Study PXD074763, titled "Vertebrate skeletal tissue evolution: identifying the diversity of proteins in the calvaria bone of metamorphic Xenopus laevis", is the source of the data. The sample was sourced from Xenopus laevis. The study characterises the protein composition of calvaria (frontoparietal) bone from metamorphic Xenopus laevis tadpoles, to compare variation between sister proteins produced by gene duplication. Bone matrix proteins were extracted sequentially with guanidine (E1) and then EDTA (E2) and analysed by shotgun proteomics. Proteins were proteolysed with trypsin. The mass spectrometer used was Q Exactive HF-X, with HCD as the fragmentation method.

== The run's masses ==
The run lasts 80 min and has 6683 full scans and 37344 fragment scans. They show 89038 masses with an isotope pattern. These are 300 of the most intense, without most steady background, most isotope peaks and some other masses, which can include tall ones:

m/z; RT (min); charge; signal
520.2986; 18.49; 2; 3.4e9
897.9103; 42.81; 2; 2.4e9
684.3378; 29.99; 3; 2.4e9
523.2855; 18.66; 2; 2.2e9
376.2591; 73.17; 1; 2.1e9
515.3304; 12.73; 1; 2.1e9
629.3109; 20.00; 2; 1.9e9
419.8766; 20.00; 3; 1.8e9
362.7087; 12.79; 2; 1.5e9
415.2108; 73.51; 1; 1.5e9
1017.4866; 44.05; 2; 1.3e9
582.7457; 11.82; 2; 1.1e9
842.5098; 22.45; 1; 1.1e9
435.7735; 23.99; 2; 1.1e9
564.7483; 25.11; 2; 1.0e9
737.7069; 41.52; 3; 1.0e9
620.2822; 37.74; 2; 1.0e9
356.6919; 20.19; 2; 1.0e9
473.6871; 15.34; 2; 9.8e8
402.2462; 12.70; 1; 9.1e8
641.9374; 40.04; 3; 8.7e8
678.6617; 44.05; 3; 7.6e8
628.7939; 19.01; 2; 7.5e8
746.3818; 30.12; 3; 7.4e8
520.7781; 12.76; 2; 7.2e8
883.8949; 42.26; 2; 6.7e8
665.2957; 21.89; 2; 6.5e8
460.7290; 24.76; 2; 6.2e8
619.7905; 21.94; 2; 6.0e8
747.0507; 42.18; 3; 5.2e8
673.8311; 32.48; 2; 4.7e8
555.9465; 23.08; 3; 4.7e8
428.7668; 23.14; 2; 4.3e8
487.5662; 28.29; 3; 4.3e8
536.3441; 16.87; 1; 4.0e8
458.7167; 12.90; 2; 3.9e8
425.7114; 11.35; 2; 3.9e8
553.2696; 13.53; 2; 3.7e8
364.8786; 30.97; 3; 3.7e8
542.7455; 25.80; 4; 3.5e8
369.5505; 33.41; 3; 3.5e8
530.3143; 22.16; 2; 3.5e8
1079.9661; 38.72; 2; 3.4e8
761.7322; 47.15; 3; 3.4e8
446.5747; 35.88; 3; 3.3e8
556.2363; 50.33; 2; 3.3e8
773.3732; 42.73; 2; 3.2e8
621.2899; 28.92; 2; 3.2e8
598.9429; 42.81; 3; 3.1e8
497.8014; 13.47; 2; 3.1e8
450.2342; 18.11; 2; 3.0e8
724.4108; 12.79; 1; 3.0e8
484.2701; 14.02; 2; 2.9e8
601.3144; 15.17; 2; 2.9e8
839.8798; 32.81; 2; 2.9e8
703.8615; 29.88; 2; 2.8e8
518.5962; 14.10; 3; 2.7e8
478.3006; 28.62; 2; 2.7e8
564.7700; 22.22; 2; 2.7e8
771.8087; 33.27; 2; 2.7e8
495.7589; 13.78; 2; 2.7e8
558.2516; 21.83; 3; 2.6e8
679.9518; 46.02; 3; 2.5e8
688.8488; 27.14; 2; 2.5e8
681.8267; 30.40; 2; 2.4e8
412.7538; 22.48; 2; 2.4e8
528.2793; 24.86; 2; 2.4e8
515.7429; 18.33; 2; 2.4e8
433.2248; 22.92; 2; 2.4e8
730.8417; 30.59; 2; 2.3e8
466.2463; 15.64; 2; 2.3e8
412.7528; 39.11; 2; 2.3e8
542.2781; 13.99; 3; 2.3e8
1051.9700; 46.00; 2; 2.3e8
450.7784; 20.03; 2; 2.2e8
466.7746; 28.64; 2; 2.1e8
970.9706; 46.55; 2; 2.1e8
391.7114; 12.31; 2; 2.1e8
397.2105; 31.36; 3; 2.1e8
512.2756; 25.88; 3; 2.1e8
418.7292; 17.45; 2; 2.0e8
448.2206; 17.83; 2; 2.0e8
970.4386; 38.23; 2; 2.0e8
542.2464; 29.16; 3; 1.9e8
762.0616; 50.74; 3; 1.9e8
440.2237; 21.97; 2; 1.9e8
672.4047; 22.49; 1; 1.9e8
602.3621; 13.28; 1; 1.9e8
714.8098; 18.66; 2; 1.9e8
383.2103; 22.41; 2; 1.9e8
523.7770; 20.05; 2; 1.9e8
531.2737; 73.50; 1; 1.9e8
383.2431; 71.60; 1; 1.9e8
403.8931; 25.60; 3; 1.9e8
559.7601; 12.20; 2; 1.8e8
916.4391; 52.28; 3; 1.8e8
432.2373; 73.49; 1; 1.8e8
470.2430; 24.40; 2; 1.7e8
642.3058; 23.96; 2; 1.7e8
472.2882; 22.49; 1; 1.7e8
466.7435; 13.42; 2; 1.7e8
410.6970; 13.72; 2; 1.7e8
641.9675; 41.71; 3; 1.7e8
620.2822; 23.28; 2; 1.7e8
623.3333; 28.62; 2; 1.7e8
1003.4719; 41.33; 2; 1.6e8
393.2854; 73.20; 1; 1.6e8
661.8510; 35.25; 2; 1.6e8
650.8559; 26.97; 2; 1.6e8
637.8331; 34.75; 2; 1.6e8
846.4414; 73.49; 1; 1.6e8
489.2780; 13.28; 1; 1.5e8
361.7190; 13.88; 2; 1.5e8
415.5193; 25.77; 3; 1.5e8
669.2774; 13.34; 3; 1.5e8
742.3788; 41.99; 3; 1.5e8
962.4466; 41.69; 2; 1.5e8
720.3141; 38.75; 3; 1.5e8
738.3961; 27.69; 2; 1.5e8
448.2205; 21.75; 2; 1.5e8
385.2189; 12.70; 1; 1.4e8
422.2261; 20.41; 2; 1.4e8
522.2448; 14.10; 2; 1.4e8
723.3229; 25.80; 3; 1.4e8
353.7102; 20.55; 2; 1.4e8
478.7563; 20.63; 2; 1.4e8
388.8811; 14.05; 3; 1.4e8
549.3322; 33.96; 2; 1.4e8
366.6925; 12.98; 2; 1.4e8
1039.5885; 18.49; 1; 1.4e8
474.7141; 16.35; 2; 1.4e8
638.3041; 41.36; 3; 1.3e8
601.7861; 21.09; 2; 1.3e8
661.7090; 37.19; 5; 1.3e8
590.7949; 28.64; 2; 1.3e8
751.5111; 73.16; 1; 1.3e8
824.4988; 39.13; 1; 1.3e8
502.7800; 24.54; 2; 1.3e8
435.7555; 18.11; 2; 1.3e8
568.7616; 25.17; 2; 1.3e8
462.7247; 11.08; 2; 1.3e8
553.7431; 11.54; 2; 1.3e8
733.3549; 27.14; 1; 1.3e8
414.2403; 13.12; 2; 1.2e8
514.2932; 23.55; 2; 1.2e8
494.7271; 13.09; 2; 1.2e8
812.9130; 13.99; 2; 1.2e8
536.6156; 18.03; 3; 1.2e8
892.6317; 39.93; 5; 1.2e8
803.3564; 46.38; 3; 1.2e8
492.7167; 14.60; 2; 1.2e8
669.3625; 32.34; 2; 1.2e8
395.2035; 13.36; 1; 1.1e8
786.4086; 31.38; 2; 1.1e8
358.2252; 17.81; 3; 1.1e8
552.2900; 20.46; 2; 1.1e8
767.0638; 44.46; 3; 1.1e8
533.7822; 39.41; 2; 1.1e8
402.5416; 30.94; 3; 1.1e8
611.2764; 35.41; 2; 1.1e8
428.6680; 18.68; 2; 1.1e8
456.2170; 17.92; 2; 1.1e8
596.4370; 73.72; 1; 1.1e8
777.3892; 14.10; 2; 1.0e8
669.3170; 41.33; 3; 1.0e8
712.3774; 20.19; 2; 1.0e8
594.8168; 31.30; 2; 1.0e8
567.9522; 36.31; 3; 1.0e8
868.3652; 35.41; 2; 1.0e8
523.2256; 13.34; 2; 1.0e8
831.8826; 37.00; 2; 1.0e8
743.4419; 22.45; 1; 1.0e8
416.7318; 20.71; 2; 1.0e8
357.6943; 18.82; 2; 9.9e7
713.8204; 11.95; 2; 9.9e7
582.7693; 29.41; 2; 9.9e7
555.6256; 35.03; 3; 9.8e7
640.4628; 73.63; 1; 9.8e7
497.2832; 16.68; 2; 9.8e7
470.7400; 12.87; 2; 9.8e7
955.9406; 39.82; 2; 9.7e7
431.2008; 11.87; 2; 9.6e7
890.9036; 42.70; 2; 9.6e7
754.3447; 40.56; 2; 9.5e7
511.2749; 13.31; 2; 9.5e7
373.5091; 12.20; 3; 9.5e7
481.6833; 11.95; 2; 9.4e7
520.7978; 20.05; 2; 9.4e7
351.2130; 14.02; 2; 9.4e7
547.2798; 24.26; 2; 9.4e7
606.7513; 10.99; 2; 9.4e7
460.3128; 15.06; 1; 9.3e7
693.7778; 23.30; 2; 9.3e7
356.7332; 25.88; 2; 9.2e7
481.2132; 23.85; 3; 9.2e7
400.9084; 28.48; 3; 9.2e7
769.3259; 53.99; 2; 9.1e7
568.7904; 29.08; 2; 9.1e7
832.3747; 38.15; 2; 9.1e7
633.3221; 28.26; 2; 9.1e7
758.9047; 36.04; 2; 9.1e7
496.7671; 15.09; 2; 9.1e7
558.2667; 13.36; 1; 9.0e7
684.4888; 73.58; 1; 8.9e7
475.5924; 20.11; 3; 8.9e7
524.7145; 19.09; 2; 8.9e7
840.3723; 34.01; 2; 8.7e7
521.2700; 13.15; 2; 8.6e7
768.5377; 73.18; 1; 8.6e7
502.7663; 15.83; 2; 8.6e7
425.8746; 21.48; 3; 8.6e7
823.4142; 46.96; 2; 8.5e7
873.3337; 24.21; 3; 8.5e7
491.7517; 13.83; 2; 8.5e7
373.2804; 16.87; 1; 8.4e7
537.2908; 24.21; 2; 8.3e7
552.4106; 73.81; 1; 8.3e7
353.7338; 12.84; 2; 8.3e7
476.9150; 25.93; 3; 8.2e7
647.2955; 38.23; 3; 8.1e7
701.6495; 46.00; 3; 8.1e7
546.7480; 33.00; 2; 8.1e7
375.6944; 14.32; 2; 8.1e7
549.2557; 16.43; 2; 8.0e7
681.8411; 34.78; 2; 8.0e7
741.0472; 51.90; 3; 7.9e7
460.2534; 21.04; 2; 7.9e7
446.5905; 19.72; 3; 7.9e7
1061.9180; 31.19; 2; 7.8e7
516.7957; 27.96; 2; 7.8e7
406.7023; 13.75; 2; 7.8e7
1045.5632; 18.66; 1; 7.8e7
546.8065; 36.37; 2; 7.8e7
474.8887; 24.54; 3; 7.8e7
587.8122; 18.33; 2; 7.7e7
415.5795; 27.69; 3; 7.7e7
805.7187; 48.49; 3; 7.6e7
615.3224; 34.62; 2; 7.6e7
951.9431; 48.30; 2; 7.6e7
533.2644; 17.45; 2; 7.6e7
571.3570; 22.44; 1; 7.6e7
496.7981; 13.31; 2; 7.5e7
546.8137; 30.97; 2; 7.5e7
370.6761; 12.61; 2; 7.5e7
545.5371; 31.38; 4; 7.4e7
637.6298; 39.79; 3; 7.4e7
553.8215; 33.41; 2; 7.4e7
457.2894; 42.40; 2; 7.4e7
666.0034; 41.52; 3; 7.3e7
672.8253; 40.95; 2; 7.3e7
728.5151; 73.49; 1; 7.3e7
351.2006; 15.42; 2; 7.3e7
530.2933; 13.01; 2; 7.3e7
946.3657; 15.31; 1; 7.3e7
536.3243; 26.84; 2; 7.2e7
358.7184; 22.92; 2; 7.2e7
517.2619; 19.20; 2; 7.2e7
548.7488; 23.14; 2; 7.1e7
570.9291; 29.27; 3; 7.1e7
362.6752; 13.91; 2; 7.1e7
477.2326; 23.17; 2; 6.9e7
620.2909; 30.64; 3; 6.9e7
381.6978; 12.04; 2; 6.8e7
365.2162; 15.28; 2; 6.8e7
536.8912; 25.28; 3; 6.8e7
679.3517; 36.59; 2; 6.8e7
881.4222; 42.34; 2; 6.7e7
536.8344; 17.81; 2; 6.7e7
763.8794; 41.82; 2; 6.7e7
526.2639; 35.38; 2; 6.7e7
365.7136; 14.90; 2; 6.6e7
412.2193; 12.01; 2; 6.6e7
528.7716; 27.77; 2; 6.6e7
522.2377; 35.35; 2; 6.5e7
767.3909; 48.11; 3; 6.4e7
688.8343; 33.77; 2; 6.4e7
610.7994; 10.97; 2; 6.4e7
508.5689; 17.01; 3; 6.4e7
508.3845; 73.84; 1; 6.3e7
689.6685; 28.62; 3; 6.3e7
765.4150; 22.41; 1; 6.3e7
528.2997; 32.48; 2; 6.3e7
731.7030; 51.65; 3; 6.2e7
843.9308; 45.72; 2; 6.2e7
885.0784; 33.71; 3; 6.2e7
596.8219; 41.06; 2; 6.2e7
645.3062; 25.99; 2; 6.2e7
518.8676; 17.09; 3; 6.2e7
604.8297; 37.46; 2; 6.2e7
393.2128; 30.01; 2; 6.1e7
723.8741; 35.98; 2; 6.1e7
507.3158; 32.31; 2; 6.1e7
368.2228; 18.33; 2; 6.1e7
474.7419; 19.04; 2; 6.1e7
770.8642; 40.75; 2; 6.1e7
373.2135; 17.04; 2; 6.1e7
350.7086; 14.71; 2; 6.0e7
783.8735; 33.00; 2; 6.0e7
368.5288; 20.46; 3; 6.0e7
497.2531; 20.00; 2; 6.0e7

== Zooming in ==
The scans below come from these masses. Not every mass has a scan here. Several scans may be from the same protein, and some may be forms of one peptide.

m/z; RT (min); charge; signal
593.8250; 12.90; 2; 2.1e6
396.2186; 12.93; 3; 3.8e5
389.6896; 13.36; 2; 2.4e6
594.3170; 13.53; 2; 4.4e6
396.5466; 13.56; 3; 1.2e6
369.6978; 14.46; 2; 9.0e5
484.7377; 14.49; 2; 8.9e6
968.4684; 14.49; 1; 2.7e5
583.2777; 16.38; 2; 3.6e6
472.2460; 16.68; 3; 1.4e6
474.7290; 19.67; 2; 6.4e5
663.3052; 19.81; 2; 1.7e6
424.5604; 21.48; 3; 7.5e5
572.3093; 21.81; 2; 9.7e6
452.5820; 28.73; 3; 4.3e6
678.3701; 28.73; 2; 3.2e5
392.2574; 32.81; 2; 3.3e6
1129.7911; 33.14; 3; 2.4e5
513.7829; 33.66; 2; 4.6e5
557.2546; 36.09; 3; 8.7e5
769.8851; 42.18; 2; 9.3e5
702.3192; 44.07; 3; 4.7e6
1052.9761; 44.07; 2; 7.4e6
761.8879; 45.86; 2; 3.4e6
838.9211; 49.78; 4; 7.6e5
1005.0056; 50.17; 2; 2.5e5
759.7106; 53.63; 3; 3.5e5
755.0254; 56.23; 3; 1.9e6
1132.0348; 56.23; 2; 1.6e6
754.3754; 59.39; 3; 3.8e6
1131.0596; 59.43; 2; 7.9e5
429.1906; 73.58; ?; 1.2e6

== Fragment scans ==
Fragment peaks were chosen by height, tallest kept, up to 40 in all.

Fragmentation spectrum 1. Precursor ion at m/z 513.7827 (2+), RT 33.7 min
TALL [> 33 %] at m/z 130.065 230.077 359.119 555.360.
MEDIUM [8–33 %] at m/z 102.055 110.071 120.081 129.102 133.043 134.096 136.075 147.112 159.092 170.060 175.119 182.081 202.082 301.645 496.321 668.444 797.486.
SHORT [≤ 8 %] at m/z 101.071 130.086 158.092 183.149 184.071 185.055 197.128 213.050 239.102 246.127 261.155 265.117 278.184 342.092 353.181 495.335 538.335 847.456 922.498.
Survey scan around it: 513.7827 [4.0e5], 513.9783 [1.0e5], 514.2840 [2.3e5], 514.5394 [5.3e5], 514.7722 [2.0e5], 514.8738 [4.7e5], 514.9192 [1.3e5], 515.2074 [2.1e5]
Plausible peptides:
  NDEIPLGLR (confidence 0.99)
Identified fragments:
immonium E 102.055
y_1-NH3 158.092
y_1 175.119
a_2 202.082
b_2-NH3 213.050
b_2 230.077
y_5++ 278.184
b_3-NH3 342.092
b_3 359.119
y_5-NH3 538.335
y_5 555.360
y_6 668.444
y_7 797.486

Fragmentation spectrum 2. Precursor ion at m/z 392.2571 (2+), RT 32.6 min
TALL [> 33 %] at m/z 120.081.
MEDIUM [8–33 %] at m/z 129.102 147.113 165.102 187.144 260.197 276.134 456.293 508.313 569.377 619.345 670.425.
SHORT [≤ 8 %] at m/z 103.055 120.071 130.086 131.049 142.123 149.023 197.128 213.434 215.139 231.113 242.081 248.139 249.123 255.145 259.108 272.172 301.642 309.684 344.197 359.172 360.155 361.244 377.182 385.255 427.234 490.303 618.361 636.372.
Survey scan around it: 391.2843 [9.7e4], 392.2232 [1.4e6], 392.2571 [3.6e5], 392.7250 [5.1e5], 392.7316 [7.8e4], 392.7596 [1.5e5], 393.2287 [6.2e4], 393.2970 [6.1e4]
Plausible peptides:
  ITLALPR (confidence 0.95)
Identified fragments:
a_2 187.144
b_2-H2O 197.128
b_2 215.139
y_2-NH3 255.145
y_2 272.172
y_3 385.255
y_4 456.293
y_5 569.377
y_6 670.425

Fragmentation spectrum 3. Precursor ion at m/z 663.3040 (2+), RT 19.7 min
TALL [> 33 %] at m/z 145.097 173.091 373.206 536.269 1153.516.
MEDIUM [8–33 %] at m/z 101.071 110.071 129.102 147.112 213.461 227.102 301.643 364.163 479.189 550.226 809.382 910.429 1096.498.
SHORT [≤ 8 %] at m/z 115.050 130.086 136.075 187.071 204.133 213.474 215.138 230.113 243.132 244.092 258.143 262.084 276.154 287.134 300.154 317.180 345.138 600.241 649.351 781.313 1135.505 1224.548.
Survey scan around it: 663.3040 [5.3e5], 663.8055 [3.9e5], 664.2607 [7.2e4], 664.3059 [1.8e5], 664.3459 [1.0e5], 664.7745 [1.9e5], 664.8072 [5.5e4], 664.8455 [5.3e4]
Plausible peptides:
  TAGGETC[Carbamidomethyl]IYPEK (confidence 0.99)
Identified fragments:
int GG 115.050
y_1-H2O 129.102
y_1-NH3 130.086
immonium Y 136.075
a_2 145.097
y_1 147.112
b_2 173.091
int GE 187.071
int PE 227.102
b_3 230.113
int GGE 244.092
y_2-H2O 258.143
int TC[Carbamidomethyl] 262.084
y_2 276.154
b_4 287.134
int GGET 345.138
y_3 373.206
y_4 536.269
y_5 649.351
y_6 809.382
y_7 910.429
y_9 1096.498
y_10-H2O 1135.505
y_10 1153.516
y_11 1224.548

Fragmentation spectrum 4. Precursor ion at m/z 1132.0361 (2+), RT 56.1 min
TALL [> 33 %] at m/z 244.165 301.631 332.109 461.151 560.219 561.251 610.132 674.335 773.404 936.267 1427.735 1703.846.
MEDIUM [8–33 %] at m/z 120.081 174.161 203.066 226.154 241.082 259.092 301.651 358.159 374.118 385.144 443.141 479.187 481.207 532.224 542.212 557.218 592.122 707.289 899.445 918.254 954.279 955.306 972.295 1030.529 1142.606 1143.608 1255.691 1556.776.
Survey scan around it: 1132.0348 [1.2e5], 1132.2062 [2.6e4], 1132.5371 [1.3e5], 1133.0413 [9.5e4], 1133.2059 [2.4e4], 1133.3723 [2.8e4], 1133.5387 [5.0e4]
Plausible peptides:
  SDEEVFEGDIQQLVISDDPK (confidence 0.99)
Identified fragments:
immonium F 120.081
b_2 203.066
y_2-H2O 226.154
int EE-H2O 241.082
y_2 244.165
int EE 259.092
b_3 332.109
int EEV 358.159
int DEE 374.118
b_4-H2O 443.141
b_4 461.151
a_5 532.224
b_5-H2O 542.212
b_5 560.219
y_5 561.251
y_6 674.335
b_6 707.289
y_7 773.404
y_10 1142.606
y_10 isotope 1143.608
y_11 1255.691
y_13 1427.735
y_14 1556.776
y_15 1703.846

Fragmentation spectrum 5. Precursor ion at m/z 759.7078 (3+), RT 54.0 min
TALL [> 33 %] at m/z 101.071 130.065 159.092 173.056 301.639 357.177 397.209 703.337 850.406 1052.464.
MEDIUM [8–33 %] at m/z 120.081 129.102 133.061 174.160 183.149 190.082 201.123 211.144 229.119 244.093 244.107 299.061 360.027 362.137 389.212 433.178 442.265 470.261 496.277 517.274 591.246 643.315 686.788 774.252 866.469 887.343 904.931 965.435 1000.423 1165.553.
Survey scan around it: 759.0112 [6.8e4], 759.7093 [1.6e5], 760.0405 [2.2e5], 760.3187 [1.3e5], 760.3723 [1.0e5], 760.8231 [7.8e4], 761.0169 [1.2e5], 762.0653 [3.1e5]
Plausible peptides:
  IDQLPIADVM[Oxidation]ISDFGEQNQK (confidence 0.99)
Identified fragments:
immonium Q 101.071
immonium F 120.081
y_1-H2O 129.102
a_2 201.123
b_2 229.119
b_3 357.177
int DVM[Oxidation] 362.137
y_3 389.212
int PIAD 397.209
int ADVM[Oxidation] 433.178
a_4 442.265
b_4 470.261
int PIADV 496.277
y_4 517.274
int PIADVM[Oxidation] 643.315
y_6 703.337
y_7 850.406
b_8 866.469
y_8 965.435
y_9 1052.464
y_10 1165.553

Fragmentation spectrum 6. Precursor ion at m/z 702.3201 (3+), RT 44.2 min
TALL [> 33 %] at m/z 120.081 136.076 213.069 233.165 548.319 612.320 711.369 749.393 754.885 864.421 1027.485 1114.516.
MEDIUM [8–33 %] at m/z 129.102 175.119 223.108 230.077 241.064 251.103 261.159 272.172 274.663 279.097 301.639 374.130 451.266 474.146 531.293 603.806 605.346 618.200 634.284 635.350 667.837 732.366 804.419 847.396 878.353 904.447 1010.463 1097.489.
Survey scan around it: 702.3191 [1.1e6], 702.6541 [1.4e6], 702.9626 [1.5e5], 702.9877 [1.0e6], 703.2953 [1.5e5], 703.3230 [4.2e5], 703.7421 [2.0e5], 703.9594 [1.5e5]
Plausible peptides:
  FLGSNDEDISYDNSPYIR (confidence 0.99)
Identified fragments:
immonium F 120.081
immonium Y 136.076
y_1 175.119
int SY-CO 223.108
int ND 230.077
a_2 233.165
int SY 251.103
b_2 261.159
y_4++ 274.663
int YD 279.097
int GSND 374.130
y_3 451.266
int NDED 474.146
y_4-NH3 531.293
y_4 548.319
b_6 634.284
y_5 635.350
y_6-NH3 732.366
y_6 749.393
y_7-NH3 847.396
y_7 864.421
b_8 878.353
y_8-NH3 1010.463
y_8 1027.485
y_9-NH3 1097.489
y_9 1114.516

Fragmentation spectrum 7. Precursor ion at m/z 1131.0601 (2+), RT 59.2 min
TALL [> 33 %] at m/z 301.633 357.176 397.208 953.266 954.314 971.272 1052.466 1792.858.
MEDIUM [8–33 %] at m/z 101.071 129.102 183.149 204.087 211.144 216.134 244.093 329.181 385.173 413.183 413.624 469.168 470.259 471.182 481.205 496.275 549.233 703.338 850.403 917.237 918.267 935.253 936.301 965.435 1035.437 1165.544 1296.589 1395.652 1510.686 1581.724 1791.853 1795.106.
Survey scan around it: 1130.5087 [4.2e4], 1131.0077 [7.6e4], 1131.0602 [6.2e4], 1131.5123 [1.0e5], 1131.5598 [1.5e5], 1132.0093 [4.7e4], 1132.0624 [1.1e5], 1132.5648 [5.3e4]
Against scan 5, the neutral mass is about 16.00 Da lighter. Recurring here: that scan's b_3, b_4, y_6, y_7, y_8, y_9 and y_10.
Plausible peptides:
  IDQLPIADVMISDFGEQNQK (confidence 0.99)
Identified fragments:
immonium Q 101.071
y_1-H2O 129.102
a_3 329.181
b_3 357.176
int PIAD 397.208
b_4 470.259
int PIADV 496.275
y_6 703.338
y_7 850.403
y_8 965.435
y_9-NH3 1035.437
y_9 1052.466
y_10 1165.544
y_11 1296.589
y_12 1395.652
y_13 1510.686
y_14 1581.724
y_16 1791.853
y_16 isotope 1792.858

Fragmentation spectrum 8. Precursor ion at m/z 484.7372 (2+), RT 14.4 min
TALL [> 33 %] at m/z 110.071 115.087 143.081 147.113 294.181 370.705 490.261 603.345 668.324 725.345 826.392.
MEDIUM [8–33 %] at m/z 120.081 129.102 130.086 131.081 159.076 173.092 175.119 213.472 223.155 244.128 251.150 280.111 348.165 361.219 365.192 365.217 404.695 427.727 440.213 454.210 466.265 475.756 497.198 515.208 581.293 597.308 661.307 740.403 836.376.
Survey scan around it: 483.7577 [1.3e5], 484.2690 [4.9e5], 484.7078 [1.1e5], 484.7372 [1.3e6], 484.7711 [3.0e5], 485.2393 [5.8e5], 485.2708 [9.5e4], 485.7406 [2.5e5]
Plausible peptides:
  AATGSDTAFK (confidence 0.99)
Identified fragments:
a_2 115.087
immonium F 120.081
y_1-H2O 129.102
y_1-NH3 130.086
int TG-CO 131.081
b_2 143.081
y_1 147.113
int TG 159.076
int AT 173.092
b_3 244.128
y_2 294.181
y_3 365.217
y_8-H2O++ 404.695
y_9-H2O++ 440.213
y_4 466.265
y_5 581.293
y_6 668.324
y_7 725.345
y_8 826.392
Apparently also in the isolation window: INHIESVR, 2+, precursor 484.27. Ions: y_1 175.119, y_3 361.219, b_3 365.192, y_4 490.261, y_5 603.345, y_6 740.403

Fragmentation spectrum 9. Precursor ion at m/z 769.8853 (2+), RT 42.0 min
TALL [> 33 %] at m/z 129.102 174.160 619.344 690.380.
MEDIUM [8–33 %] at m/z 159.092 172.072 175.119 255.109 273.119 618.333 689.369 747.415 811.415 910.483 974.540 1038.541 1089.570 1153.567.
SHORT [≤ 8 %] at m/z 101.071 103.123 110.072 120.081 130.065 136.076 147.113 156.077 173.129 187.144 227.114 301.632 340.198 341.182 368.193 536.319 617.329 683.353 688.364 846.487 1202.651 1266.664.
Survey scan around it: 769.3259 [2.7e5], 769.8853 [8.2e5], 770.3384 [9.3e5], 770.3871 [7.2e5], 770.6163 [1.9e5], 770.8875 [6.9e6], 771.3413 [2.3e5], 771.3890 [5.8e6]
Plausible peptides:
  GNTIDQVQM[Oxidation]TFLR (confidence 0.99)
Identified fragments:
immonium Q 101.071
immonium F 120.081
b_2 172.072
y_1 175.119
b_3-H2O 255.109
b_3 273.119
b_4-H2O 368.193
y_4 536.319
y_5 683.353
y_6-CH4SO 747.415
y_6 811.415
y_7-CH4SO 846.487
y_7 910.483
y_8-CH4SO 974.540
y_8 1038.541
y_9-CH4SO 1089.570
y_9 1153.567
y_10-CH4SO 1202.651

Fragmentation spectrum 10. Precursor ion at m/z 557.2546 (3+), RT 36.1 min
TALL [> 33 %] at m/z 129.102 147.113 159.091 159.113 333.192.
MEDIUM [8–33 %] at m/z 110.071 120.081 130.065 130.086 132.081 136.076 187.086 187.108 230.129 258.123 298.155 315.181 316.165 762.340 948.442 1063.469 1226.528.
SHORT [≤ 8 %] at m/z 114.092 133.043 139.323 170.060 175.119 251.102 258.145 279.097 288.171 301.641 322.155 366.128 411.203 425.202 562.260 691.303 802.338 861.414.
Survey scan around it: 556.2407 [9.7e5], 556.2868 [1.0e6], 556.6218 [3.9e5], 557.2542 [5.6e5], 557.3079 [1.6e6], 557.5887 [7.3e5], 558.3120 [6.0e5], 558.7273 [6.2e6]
Plausible peptides:
  SVAWYDSVAEHYDK (confidence 0.99)
Identified fragments:
immonium H 110.071
y_1-H2O 129.102
y_1-NH3 130.086
immonium Y 136.076
y_1 147.113
immonium W 159.091
a_2 159.113
b_2 187.108
int AW-CO 230.129
int YD-CO 251.102
int AW 258.123
b_3 258.145
int YD 279.097
int YDS 366.128
y_3 425.202
y_4 562.260
y_5 691.303
y_6 762.340
y_7 861.414
y_8 948.442
y_9 1063.469
y_10 1226.528

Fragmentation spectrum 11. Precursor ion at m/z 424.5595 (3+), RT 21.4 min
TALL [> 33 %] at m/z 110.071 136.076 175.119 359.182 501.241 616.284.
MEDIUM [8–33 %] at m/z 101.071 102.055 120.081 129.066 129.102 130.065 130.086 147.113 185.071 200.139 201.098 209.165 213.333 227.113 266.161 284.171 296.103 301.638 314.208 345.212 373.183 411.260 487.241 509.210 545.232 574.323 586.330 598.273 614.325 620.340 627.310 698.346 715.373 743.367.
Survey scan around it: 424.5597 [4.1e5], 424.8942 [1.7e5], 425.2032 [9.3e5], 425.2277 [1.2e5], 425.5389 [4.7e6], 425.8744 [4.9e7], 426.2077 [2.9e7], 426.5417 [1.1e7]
Plausible peptides: none found

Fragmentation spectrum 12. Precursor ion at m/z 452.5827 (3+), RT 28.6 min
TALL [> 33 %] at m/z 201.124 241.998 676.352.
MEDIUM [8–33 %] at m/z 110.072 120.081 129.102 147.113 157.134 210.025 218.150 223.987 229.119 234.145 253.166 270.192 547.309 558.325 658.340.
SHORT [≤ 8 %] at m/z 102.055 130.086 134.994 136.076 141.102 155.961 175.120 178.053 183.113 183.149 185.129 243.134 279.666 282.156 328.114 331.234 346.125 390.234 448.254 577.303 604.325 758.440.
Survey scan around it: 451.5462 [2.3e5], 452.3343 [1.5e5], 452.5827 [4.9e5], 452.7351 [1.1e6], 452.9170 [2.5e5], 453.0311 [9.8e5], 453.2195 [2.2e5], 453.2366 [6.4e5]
Plausible peptides:
  ALEFHSLPAGVSK (confidence 0.99)
Identified fragments:
immonium E 102.055
immonium H 110.072
immonium F 120.081
y_1-H2O 129.102
y_1-NH3 130.086
y_1 147.113
a_2 157.134
b_2 185.129
y_2 234.145
y_6++ 279.666
y_4 390.234
y_9++ 448.254
y_6 558.325
y_11-H2O++ 577.303
y_8 758.440

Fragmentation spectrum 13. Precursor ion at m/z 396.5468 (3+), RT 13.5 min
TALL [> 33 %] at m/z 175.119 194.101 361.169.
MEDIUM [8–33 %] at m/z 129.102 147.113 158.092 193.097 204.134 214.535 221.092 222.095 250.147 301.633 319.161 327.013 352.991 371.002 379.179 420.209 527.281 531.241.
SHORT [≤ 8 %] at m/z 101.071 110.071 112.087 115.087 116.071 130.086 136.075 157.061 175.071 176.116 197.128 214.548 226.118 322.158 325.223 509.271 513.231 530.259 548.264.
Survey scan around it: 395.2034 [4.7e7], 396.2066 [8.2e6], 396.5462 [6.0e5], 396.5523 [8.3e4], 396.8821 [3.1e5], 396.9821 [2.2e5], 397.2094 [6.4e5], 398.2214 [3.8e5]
Plausible peptides:
  SDKPVLQTN[Deamidated]GK (confidence 0.99)
Identified fragments:
immonium Q 101.071
y_1-H2O 129.102
y_1-NH3 130.086
y_1 147.113
a_2 175.071
y_2 204.134
y_3 319.161
y_4 420.209
b_5-H2O 509.271
b_5 527.281
y_5-H2O 530.259
y_5-NH3 531.241
y_5 548.264

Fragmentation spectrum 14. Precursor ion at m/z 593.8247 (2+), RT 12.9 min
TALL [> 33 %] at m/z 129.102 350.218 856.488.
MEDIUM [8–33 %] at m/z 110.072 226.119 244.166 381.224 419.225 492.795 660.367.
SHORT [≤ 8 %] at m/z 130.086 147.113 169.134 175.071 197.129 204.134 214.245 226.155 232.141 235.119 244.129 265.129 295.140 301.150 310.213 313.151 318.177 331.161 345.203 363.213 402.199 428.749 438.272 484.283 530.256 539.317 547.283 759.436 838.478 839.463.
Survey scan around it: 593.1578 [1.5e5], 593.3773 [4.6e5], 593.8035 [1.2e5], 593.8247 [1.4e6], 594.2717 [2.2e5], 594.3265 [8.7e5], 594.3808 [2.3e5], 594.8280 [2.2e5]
Compared with scan 13, the neutral mass is about 0.98 Da lighter. The peaks in common include scan 13's y_1 and y_2. Shifted by that mass: scan 13's y_3 to 318.177, y_4 to 419.225, y_5 to 547.283.
Plausible peptides:
  SDKPVLQTNGK (confidence 0.99)
Identified fragments:
y_1-H2O 129.102
y_1-NH3 130.086
y_1 147.113
a_2 175.071
y_2 204.134
y_3-NH3 301.150
int PVL 310.213
b_3-H2O 313.151
y_3 318.177
b_3 331.161
y_4-NH3 402.199
y_4 419.225
y_8++ 428.749
int PVLQ 438.272
y_9-NH3++ 484.283
y_9++ 492.795
y_5-NH3 530.256
int PVLQT 539.317
y_5 547.283
y_6 660.367
y_7 759.436
y_8-H2O 838.478
y_8-NH3 839.463
y_8 856.488

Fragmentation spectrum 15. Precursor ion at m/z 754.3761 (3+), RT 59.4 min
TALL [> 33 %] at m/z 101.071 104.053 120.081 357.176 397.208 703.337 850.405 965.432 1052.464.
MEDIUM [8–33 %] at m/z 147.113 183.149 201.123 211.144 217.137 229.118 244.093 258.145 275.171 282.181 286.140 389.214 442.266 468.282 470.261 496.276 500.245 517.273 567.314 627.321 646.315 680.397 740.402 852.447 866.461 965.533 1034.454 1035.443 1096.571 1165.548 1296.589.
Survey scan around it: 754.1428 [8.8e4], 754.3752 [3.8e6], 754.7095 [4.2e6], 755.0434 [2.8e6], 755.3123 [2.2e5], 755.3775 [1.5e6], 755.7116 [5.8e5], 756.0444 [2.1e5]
Same neutral mass as scan 7, at another charge and at about the same time. Recurring here: that scan's b_3, b_4, y_6, y_7, y_8, y_9, y_10 and y_11.
Plausible peptides:
  IDQLPIADVMISDFGEQNQK (confidence 0.99)
Identified fragments:
immonium Q 101.071
immonium M 104.053
immonium F 120.081
y_1 147.113
int LP-CO 183.149
a_2 201.123
int LP 211.144
b_2 229.118
int DQ 244.093
y_2-NH3 258.145
y_2 275.171
int PIA 282.181
int ADV 286.140
b_3 357.176
y_3 389.214
int PIAD 397.208
a_4 442.266
b_4 470.261
int PIADV 496.276
y_4-NH3 500.245
y_4 517.273
b_5 567.314
int PIADVM 627.321
y_5 646.315
b_6 680.397
y_6 703.337
y_7 850.405
b_8 866.461
y_8 965.432
b_9 965.533
y_9-H2O 1034.454
y_9-NH3 1035.443
y_9 1052.464
b_10 1096.571
y_10 1165.548
y_11 1296.589

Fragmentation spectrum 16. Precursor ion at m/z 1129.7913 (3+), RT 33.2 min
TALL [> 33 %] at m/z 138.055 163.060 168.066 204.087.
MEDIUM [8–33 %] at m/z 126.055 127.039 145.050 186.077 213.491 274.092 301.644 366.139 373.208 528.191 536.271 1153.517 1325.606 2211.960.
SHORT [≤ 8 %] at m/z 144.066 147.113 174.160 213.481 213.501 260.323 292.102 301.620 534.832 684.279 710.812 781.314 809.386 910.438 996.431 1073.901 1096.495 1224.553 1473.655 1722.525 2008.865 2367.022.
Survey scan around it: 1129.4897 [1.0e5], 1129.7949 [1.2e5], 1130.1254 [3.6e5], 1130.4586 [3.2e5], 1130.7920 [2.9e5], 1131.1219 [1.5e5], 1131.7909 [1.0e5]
Plausible peptides:
  VYC[Carbamidomethyl]NFTAGGETC[Carbamidomethyl]IYPEK plus an N-glycan near 1378 Da; its composition is open (confidence 0.90)
Identified fragments:
oxonium HexNAc fragment 138.055
oxonium HexNAc fragment 144.066
y_1 147.113
oxonium HexNAc-2H2O 168.066
oxonium HexNAc-H2O 186.077
oxonium HexNAc 204.087
oxonium HexHexNAc 366.139
y_3 373.208
oxonium Hex2HexNAc 528.191
y_4 536.271
b_5 684.279
y_6 809.386
y_7 910.438
y_9 1096.495
y_10 1153.517
y_11 1224.553
y_12 1325.606
Y0 2008.865
Y1 2211.960

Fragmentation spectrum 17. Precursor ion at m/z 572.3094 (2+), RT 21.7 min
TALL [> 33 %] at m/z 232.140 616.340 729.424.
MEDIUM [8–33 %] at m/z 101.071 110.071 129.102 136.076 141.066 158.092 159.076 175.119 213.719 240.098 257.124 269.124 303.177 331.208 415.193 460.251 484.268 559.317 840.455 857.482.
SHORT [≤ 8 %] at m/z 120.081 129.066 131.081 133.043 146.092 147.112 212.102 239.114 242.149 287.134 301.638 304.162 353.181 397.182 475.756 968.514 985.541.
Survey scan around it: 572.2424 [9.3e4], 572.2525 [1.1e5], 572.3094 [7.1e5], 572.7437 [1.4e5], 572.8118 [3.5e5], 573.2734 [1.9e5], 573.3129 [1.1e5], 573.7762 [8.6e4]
Plausible peptides:
  GTQQLGVEVGR (confidence 0.99)
Identified fragments:
immonium Q 101.071
a_2 131.081
b_2-H2O 141.066
y_1-NH3 158.092
b_2 159.076
y_1 175.119
y_2 232.140
int QL 242.149
int QQ 257.124
b_3-H2O 269.124
b_3 287.134
y_3 331.208
b_4-H2O 397.182
b_4 415.193
y_4 460.251
y_9-H2O++ 484.268
y_5 559.317
y_6 616.340
y_7 729.424
y_8-NH3 840.455
y_8 857.482
y_9-NH3 968.514
y_9 985.541

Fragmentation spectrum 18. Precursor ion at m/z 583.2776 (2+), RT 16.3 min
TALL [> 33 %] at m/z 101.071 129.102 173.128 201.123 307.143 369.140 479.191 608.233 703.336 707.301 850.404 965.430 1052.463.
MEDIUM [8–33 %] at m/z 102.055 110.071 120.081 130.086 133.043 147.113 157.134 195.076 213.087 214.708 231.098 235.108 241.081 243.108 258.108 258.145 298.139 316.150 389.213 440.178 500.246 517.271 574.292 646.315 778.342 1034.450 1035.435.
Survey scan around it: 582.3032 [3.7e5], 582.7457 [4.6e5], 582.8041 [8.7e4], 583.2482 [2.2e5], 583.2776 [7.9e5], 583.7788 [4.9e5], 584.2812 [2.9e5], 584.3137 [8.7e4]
Against scan 7, this peptide measures about 1095.56 Da lighter. Shared peaks include scan 7's y_6, y_7, y_8 and y_9.
Plausible peptides:
  ISDFGEQNQK (confidence 0.99)
Identified fragments:
immonium Q 101.071
immonium E 102.055
immonium F 120.081
y_1-H2O 129.102
y_1-NH3 130.086
y_1 147.113
a_2 173.128
b_2 201.123
int QN 243.108
int EQ 258.108
y_2-NH3 258.145
b_3-H2O 298.139
b_3 316.150
y_3 389.213
y_4-NH3 500.246
y_4 517.271
y_5 646.315
y_6 703.336
y_7 850.404
y_8 965.430
y_9-H2O 1034.450
y_9-NH3 1035.435
y_9 1052.463

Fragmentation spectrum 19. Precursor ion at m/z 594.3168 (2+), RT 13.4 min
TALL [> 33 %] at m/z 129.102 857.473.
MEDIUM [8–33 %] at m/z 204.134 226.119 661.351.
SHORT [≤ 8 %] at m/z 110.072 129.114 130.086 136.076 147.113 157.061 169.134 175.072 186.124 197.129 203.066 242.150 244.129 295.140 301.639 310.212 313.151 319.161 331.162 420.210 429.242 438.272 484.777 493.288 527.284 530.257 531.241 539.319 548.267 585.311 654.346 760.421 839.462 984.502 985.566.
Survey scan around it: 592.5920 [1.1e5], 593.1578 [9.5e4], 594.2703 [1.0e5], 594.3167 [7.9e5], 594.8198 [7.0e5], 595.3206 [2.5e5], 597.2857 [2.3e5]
Same neutral mass as scan 13, in a different charge state and at about the same time. The peaks in common include that scan's b_5, y_1, y_2, y_3, y_4 and y_5.
Plausible peptides:
  SDKPVLQTN[Deamidated]GK (confidence 0.99)
Identified fragments:
y_1-H2O 129.102
y_1-NH3 130.086
y_1 147.113
int PV-CO 169.134
a_2 175.072
y_2-H2O 186.124
int PV 197.129
b_2 203.066
y_2 204.134
int LQ 242.150
int DK 244.129
int PVL 310.212
b_3-H2O 313.151
y_3 319.161
b_3 331.162
y_4 420.210
y_8++ 429.242
int PVLQ 438.272
y_9-NH3++ 484.777
y_9++ 493.288
b_5 527.284
y_5-H2O 530.257
y_5-NH3 531.241
int PVLQT 539.319
y_5 548.267
precursor-H2O++ 585.311
int PVLQTN[Deamidated] 654.346
y_6 661.351
y_7 760.421
y_8-H2O 839.462
y_8 857.473
b_9 984.502
y_9 985.566

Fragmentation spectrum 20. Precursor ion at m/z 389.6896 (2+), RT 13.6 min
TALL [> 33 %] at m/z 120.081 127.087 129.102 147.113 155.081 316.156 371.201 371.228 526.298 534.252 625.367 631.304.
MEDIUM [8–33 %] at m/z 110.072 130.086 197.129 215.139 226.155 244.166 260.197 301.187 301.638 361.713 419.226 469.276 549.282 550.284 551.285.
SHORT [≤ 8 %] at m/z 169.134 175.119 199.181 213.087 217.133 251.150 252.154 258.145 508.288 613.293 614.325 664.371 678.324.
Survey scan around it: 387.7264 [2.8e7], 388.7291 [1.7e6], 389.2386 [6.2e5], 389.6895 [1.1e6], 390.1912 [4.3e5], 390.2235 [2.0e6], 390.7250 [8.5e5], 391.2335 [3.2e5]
Plausible peptides:
  FPDGSQK (confidence 0.98)
Identified fragments:
immonium F 120.081
y_1-H2O 129.102
y_1-NH3 130.086
y_1 147.113
a_2 217.133
y_2-NH3 258.145
y_6++ 316.156
y_4 419.226
y_5 534.252
y_6-H2O 613.293
y_6 631.304
Apparently also in the isolation window: GPVGPAGPK, 2+, precursor 390.22. Ions: b_2 155.081, y_2 244.166, y_3 301.187, y_5 469.276, y_6 526.298, y_7 625.367

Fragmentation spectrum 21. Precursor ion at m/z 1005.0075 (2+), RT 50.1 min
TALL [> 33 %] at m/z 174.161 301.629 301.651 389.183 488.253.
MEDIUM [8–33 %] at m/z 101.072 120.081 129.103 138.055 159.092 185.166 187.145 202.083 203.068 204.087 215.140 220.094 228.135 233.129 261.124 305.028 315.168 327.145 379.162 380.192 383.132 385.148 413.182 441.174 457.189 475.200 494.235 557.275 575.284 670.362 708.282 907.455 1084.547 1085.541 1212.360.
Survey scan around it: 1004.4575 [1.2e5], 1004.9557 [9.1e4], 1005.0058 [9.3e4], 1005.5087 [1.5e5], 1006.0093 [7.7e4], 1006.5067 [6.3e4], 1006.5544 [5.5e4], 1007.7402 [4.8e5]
Plausible peptides: unidentified

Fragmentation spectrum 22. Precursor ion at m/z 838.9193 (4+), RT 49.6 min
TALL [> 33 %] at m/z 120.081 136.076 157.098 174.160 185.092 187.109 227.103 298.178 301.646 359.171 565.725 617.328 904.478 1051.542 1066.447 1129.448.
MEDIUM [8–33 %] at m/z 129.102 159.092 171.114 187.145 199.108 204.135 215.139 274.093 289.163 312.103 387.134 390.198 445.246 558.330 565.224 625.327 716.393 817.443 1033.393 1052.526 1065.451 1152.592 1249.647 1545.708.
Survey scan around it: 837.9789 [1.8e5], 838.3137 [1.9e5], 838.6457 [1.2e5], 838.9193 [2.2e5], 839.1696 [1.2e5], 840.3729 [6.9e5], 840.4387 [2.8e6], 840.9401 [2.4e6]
Plausible peptides:
  SPIFIYEDHLGKPTPDEYPTFSTVNIADGK isolated at M+1 (confidence 0.90)
Identified fragments:
immonium F 120.081
y_1-H2O 129.102
immonium Y 136.076
a_2 157.098
int LG 171.114
b_2 185.092
y_2-NH3 187.109
int PT 199.108
y_2 204.135
b_3 298.178
y_4 390.198
b_4 445.246
b_5 558.330
y_6 617.328
y_12++ 625.327
y_7 716.393
y_8 817.443
y_9 904.478
y_10 1051.542
y_11 1152.592
y_12 1249.647

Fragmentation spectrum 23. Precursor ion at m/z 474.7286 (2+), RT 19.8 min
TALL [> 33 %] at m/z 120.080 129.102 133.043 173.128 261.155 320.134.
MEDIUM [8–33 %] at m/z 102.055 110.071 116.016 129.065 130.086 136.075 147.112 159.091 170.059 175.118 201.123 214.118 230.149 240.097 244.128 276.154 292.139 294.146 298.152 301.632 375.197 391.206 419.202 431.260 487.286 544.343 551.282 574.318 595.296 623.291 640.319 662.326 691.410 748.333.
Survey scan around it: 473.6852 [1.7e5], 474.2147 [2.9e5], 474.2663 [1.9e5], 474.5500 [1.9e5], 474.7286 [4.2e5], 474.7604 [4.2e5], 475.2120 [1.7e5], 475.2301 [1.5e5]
Plausible peptides:
  SIDDLEEK (confidence 0.45)
Identified fragments:
immonium E 102.055
y_1-H2O 129.102
y_1-NH3 130.086
y_1 147.112
a_2 173.128
b_2 201.123
y_2 276.154
y_6 748.333

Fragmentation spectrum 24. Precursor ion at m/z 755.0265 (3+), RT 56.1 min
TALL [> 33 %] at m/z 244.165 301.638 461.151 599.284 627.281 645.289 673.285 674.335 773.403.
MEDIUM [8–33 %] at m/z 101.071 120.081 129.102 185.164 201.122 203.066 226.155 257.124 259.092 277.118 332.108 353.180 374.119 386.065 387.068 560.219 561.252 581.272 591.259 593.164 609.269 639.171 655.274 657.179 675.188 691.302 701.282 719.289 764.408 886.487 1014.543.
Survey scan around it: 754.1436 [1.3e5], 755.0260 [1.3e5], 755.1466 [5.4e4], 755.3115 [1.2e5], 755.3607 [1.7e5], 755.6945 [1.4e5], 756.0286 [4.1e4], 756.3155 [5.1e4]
The same neutral mass as scan 4, in a different charge state and at about the same time. The peaks in common include scan 4's b_2, b_3, b_4, b_5, y_2, y_5, y_6 and y_7.
Plausible peptides:
  SDEEVFEGDIQQLVISDDPK (confidence 0.99)
Identified fragments:
immonium Q 101.071
immonium F 120.081
y_1-H2O 129.102
b_2 203.066
y_2-H2O 226.155
y_2 244.165
b_3 332.108
int DEE 374.119
b_4 461.151
b_5 560.219
y_5 561.252
y_6 674.335
y_7 773.403
y_8 886.487
y_9 1014.543

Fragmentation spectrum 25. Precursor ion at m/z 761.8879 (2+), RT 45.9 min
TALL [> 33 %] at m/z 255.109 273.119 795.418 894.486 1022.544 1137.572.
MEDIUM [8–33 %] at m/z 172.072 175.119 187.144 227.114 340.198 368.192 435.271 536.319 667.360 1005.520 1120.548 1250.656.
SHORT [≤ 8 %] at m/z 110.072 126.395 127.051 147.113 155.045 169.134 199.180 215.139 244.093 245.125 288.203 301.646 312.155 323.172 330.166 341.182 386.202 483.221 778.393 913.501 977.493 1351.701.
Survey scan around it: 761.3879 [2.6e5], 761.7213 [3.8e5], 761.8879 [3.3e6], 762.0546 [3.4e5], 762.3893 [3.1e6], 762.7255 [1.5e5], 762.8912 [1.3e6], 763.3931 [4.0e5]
Against scan 9, the neutral mass is about 15.99 Da lighter. Recurring here: scan 9's b_2, b_3, y_1 and y_4. Moved by the same mass: scan 9's y_5 to 667.360, y_6 to 795.418, y_7 to 894.486, y_8 to 1022.544, y_9 to 1137.572.
Plausible peptides:
  GNTIDQVQMTFLR (confidence 0.99)
Identified fragments:
b_2-NH3 155.045
b_2 172.072
y_1 175.119
int TI-CO 187.144
int TI 215.139
int DQ 244.093
a_3 245.125
b_3-H2O 255.109
b_3 273.119
y_2 288.203
int TID-H2O 312.155
int TID 330.166
b_4-H2O 368.192
b_4 386.202
y_3 435.271
b_5-H2O 483.221
y_4 536.319
y_5 667.360
y_6-NH3 778.393
y_6 795.418
y_7 894.486
y_8-NH3 1005.520
y_8 1022.544
y_9-NH3 1120.548
y_9 1137.572
y_10 1250.656
y_11 1351.701

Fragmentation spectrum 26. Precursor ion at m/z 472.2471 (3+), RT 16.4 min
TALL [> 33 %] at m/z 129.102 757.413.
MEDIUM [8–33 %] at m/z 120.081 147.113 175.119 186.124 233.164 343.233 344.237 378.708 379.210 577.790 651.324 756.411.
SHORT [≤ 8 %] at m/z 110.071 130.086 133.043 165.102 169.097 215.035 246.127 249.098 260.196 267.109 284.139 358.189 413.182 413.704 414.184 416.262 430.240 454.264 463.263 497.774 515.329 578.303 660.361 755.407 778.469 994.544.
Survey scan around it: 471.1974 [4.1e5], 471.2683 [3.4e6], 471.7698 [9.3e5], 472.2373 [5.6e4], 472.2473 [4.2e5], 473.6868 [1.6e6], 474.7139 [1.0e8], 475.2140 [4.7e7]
Plausible peptides:
  IFC[Carbamidomethyl]SEHRPQIK (confidence 0.99)
Identified fragments:
immonium H 110.071
immonium F 120.081
y_1-H2O 129.102
y_1-NH3 130.086
immonium C(cam) 133.043
y_1 147.113
a_2 233.164
y_2 260.196
y_8++ 497.774
y_9++ 577.790
y_10++ 651.324
y_6 778.469
y_8 994.544

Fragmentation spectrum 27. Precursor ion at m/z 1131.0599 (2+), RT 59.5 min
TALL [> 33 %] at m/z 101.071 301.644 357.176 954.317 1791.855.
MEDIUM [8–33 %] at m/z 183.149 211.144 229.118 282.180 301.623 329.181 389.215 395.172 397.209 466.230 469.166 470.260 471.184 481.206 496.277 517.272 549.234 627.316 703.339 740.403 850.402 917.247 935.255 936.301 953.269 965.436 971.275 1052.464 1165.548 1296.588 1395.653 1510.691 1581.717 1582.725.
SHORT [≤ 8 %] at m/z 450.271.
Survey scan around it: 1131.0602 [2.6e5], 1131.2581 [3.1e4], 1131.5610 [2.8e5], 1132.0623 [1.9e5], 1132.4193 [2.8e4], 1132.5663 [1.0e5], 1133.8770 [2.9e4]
The same precursor as scan 7 and at about the same time. The peaks in common include scan 7's y_8, y_9, y_10, y_11, y_12, y_13, y_14 and y_16.
Plausible peptides:
  IDQLPIADVMISDFGEQNQK (confidence 0.99)
Identified fragments:
immonium Q 101.071
int LP-CO 183.149
int LP 211.144
b_2 229.118
int PIA 282.180
a_3 329.181
b_3 357.176
y_3 389.215
int PIAD 397.209
b_4 470.260
int PIADV 496.277
y_4 517.272
int PIADVM 627.316
y_6 703.339
y_7 850.402
y_8 965.436
y_9 1052.464
y_10 1165.548
y_11 1296.588
y_12 1395.653
y_13 1510.691
y_14 1581.717
y_14 isotope 1582.725
y_16 1791.855

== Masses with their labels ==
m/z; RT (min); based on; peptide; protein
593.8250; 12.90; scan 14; SDKPVLQTNGK; col11a1.S
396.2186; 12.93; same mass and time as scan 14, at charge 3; SDKPVLQTNGK; col11a1.S
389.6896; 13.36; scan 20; FPDGSQK; col11a1.S
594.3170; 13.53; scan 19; SDKPVLQTN[Deamidated]GK; col11a1.S
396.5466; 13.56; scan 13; SDKPVLQTN[Deamidated]GK; col11a1.S
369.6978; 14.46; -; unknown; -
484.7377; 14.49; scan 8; AATGSDTAFK; col11a1.S
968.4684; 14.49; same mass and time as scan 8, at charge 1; AATGSDTAFK; col11a1.S
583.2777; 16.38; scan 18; ISDFGEQNQK; col11a1.S
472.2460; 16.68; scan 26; IFC[Carbamidomethyl]SEHRPQIK; High mobility group protein B2 (A0A974DX93)
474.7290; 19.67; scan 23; SIDDLEEK (only a guess); a variant or close relative of tpm1, if the peptide is right
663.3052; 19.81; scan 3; TAGGETC[Carbamidomethyl]IYPEK; col11a1.S
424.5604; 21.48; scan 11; unknown; -
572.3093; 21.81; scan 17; GTQQLGVEVGR; col11a1.S
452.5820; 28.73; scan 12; ALEFHSLPAGVSK; col11a1.S
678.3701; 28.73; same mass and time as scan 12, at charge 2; ALEFHSLPAGVSK; col11a1.S
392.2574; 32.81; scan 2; ITLALPR; col11a1.S
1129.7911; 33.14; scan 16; VYC[Carbamidomethyl]NFTAGGETC[Carbamidomethyl]IYPEK plus an N-glycan near 1378 Da; its composition is open; col11a1.S
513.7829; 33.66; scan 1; NDEIPLGLR; Glutathione peroxidase (A0A974DAK8)
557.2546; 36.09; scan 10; SVAWYDSVAEHYDK; col11a1.S
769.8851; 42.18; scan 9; GNTIDQVQM[Oxidation]TFLR; col11a1.S
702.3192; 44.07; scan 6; FLGSNDEDISYDNSPYIR; col11a1.S
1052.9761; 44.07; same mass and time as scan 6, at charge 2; FLGSNDEDISYDNSPYIR; col11a1.S
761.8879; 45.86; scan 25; GNTIDQVQMTFLR; col11a1.S
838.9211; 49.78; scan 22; SPIFIYEDHLGKPTPDEYPTFSTVNIADGK isolated at M+1; col11a1.S
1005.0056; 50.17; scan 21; unknown; -
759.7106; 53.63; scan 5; IDQLPIADVM[Oxidation]ISDFGEQNQK; col11a1.S
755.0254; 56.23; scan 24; SDEEVFEGDIQQLVISDDPK; col11a1.S
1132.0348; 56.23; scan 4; SDEEVFEGDIQQLVISDDPK; col11a1.S
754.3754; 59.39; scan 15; IDQLPIADVMISDFGEQNQK; col11a1.S
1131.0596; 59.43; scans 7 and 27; IDQLPIADVMISDFGEQNQK; col11a1.S
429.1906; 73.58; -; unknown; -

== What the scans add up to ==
- Scans 2, 3, 4, 5, 6, 7, 8, 9, 10, 12, 13, 14, 15, 16, 17, 18, 19, 20, 22, 24, 25 and 27: 15 peptides of Collagen alpha-1(XI) chain isoform X1 (col11a1.S, A0A8J1KJI0). These scans cover residues 47-59, 69-78, 126-166, 189-206, 214-233, 1654-1660, 1696-1712, 1747-1759, 1776-1789, 1793-1810 and 1834-1853 of its 1865 residues.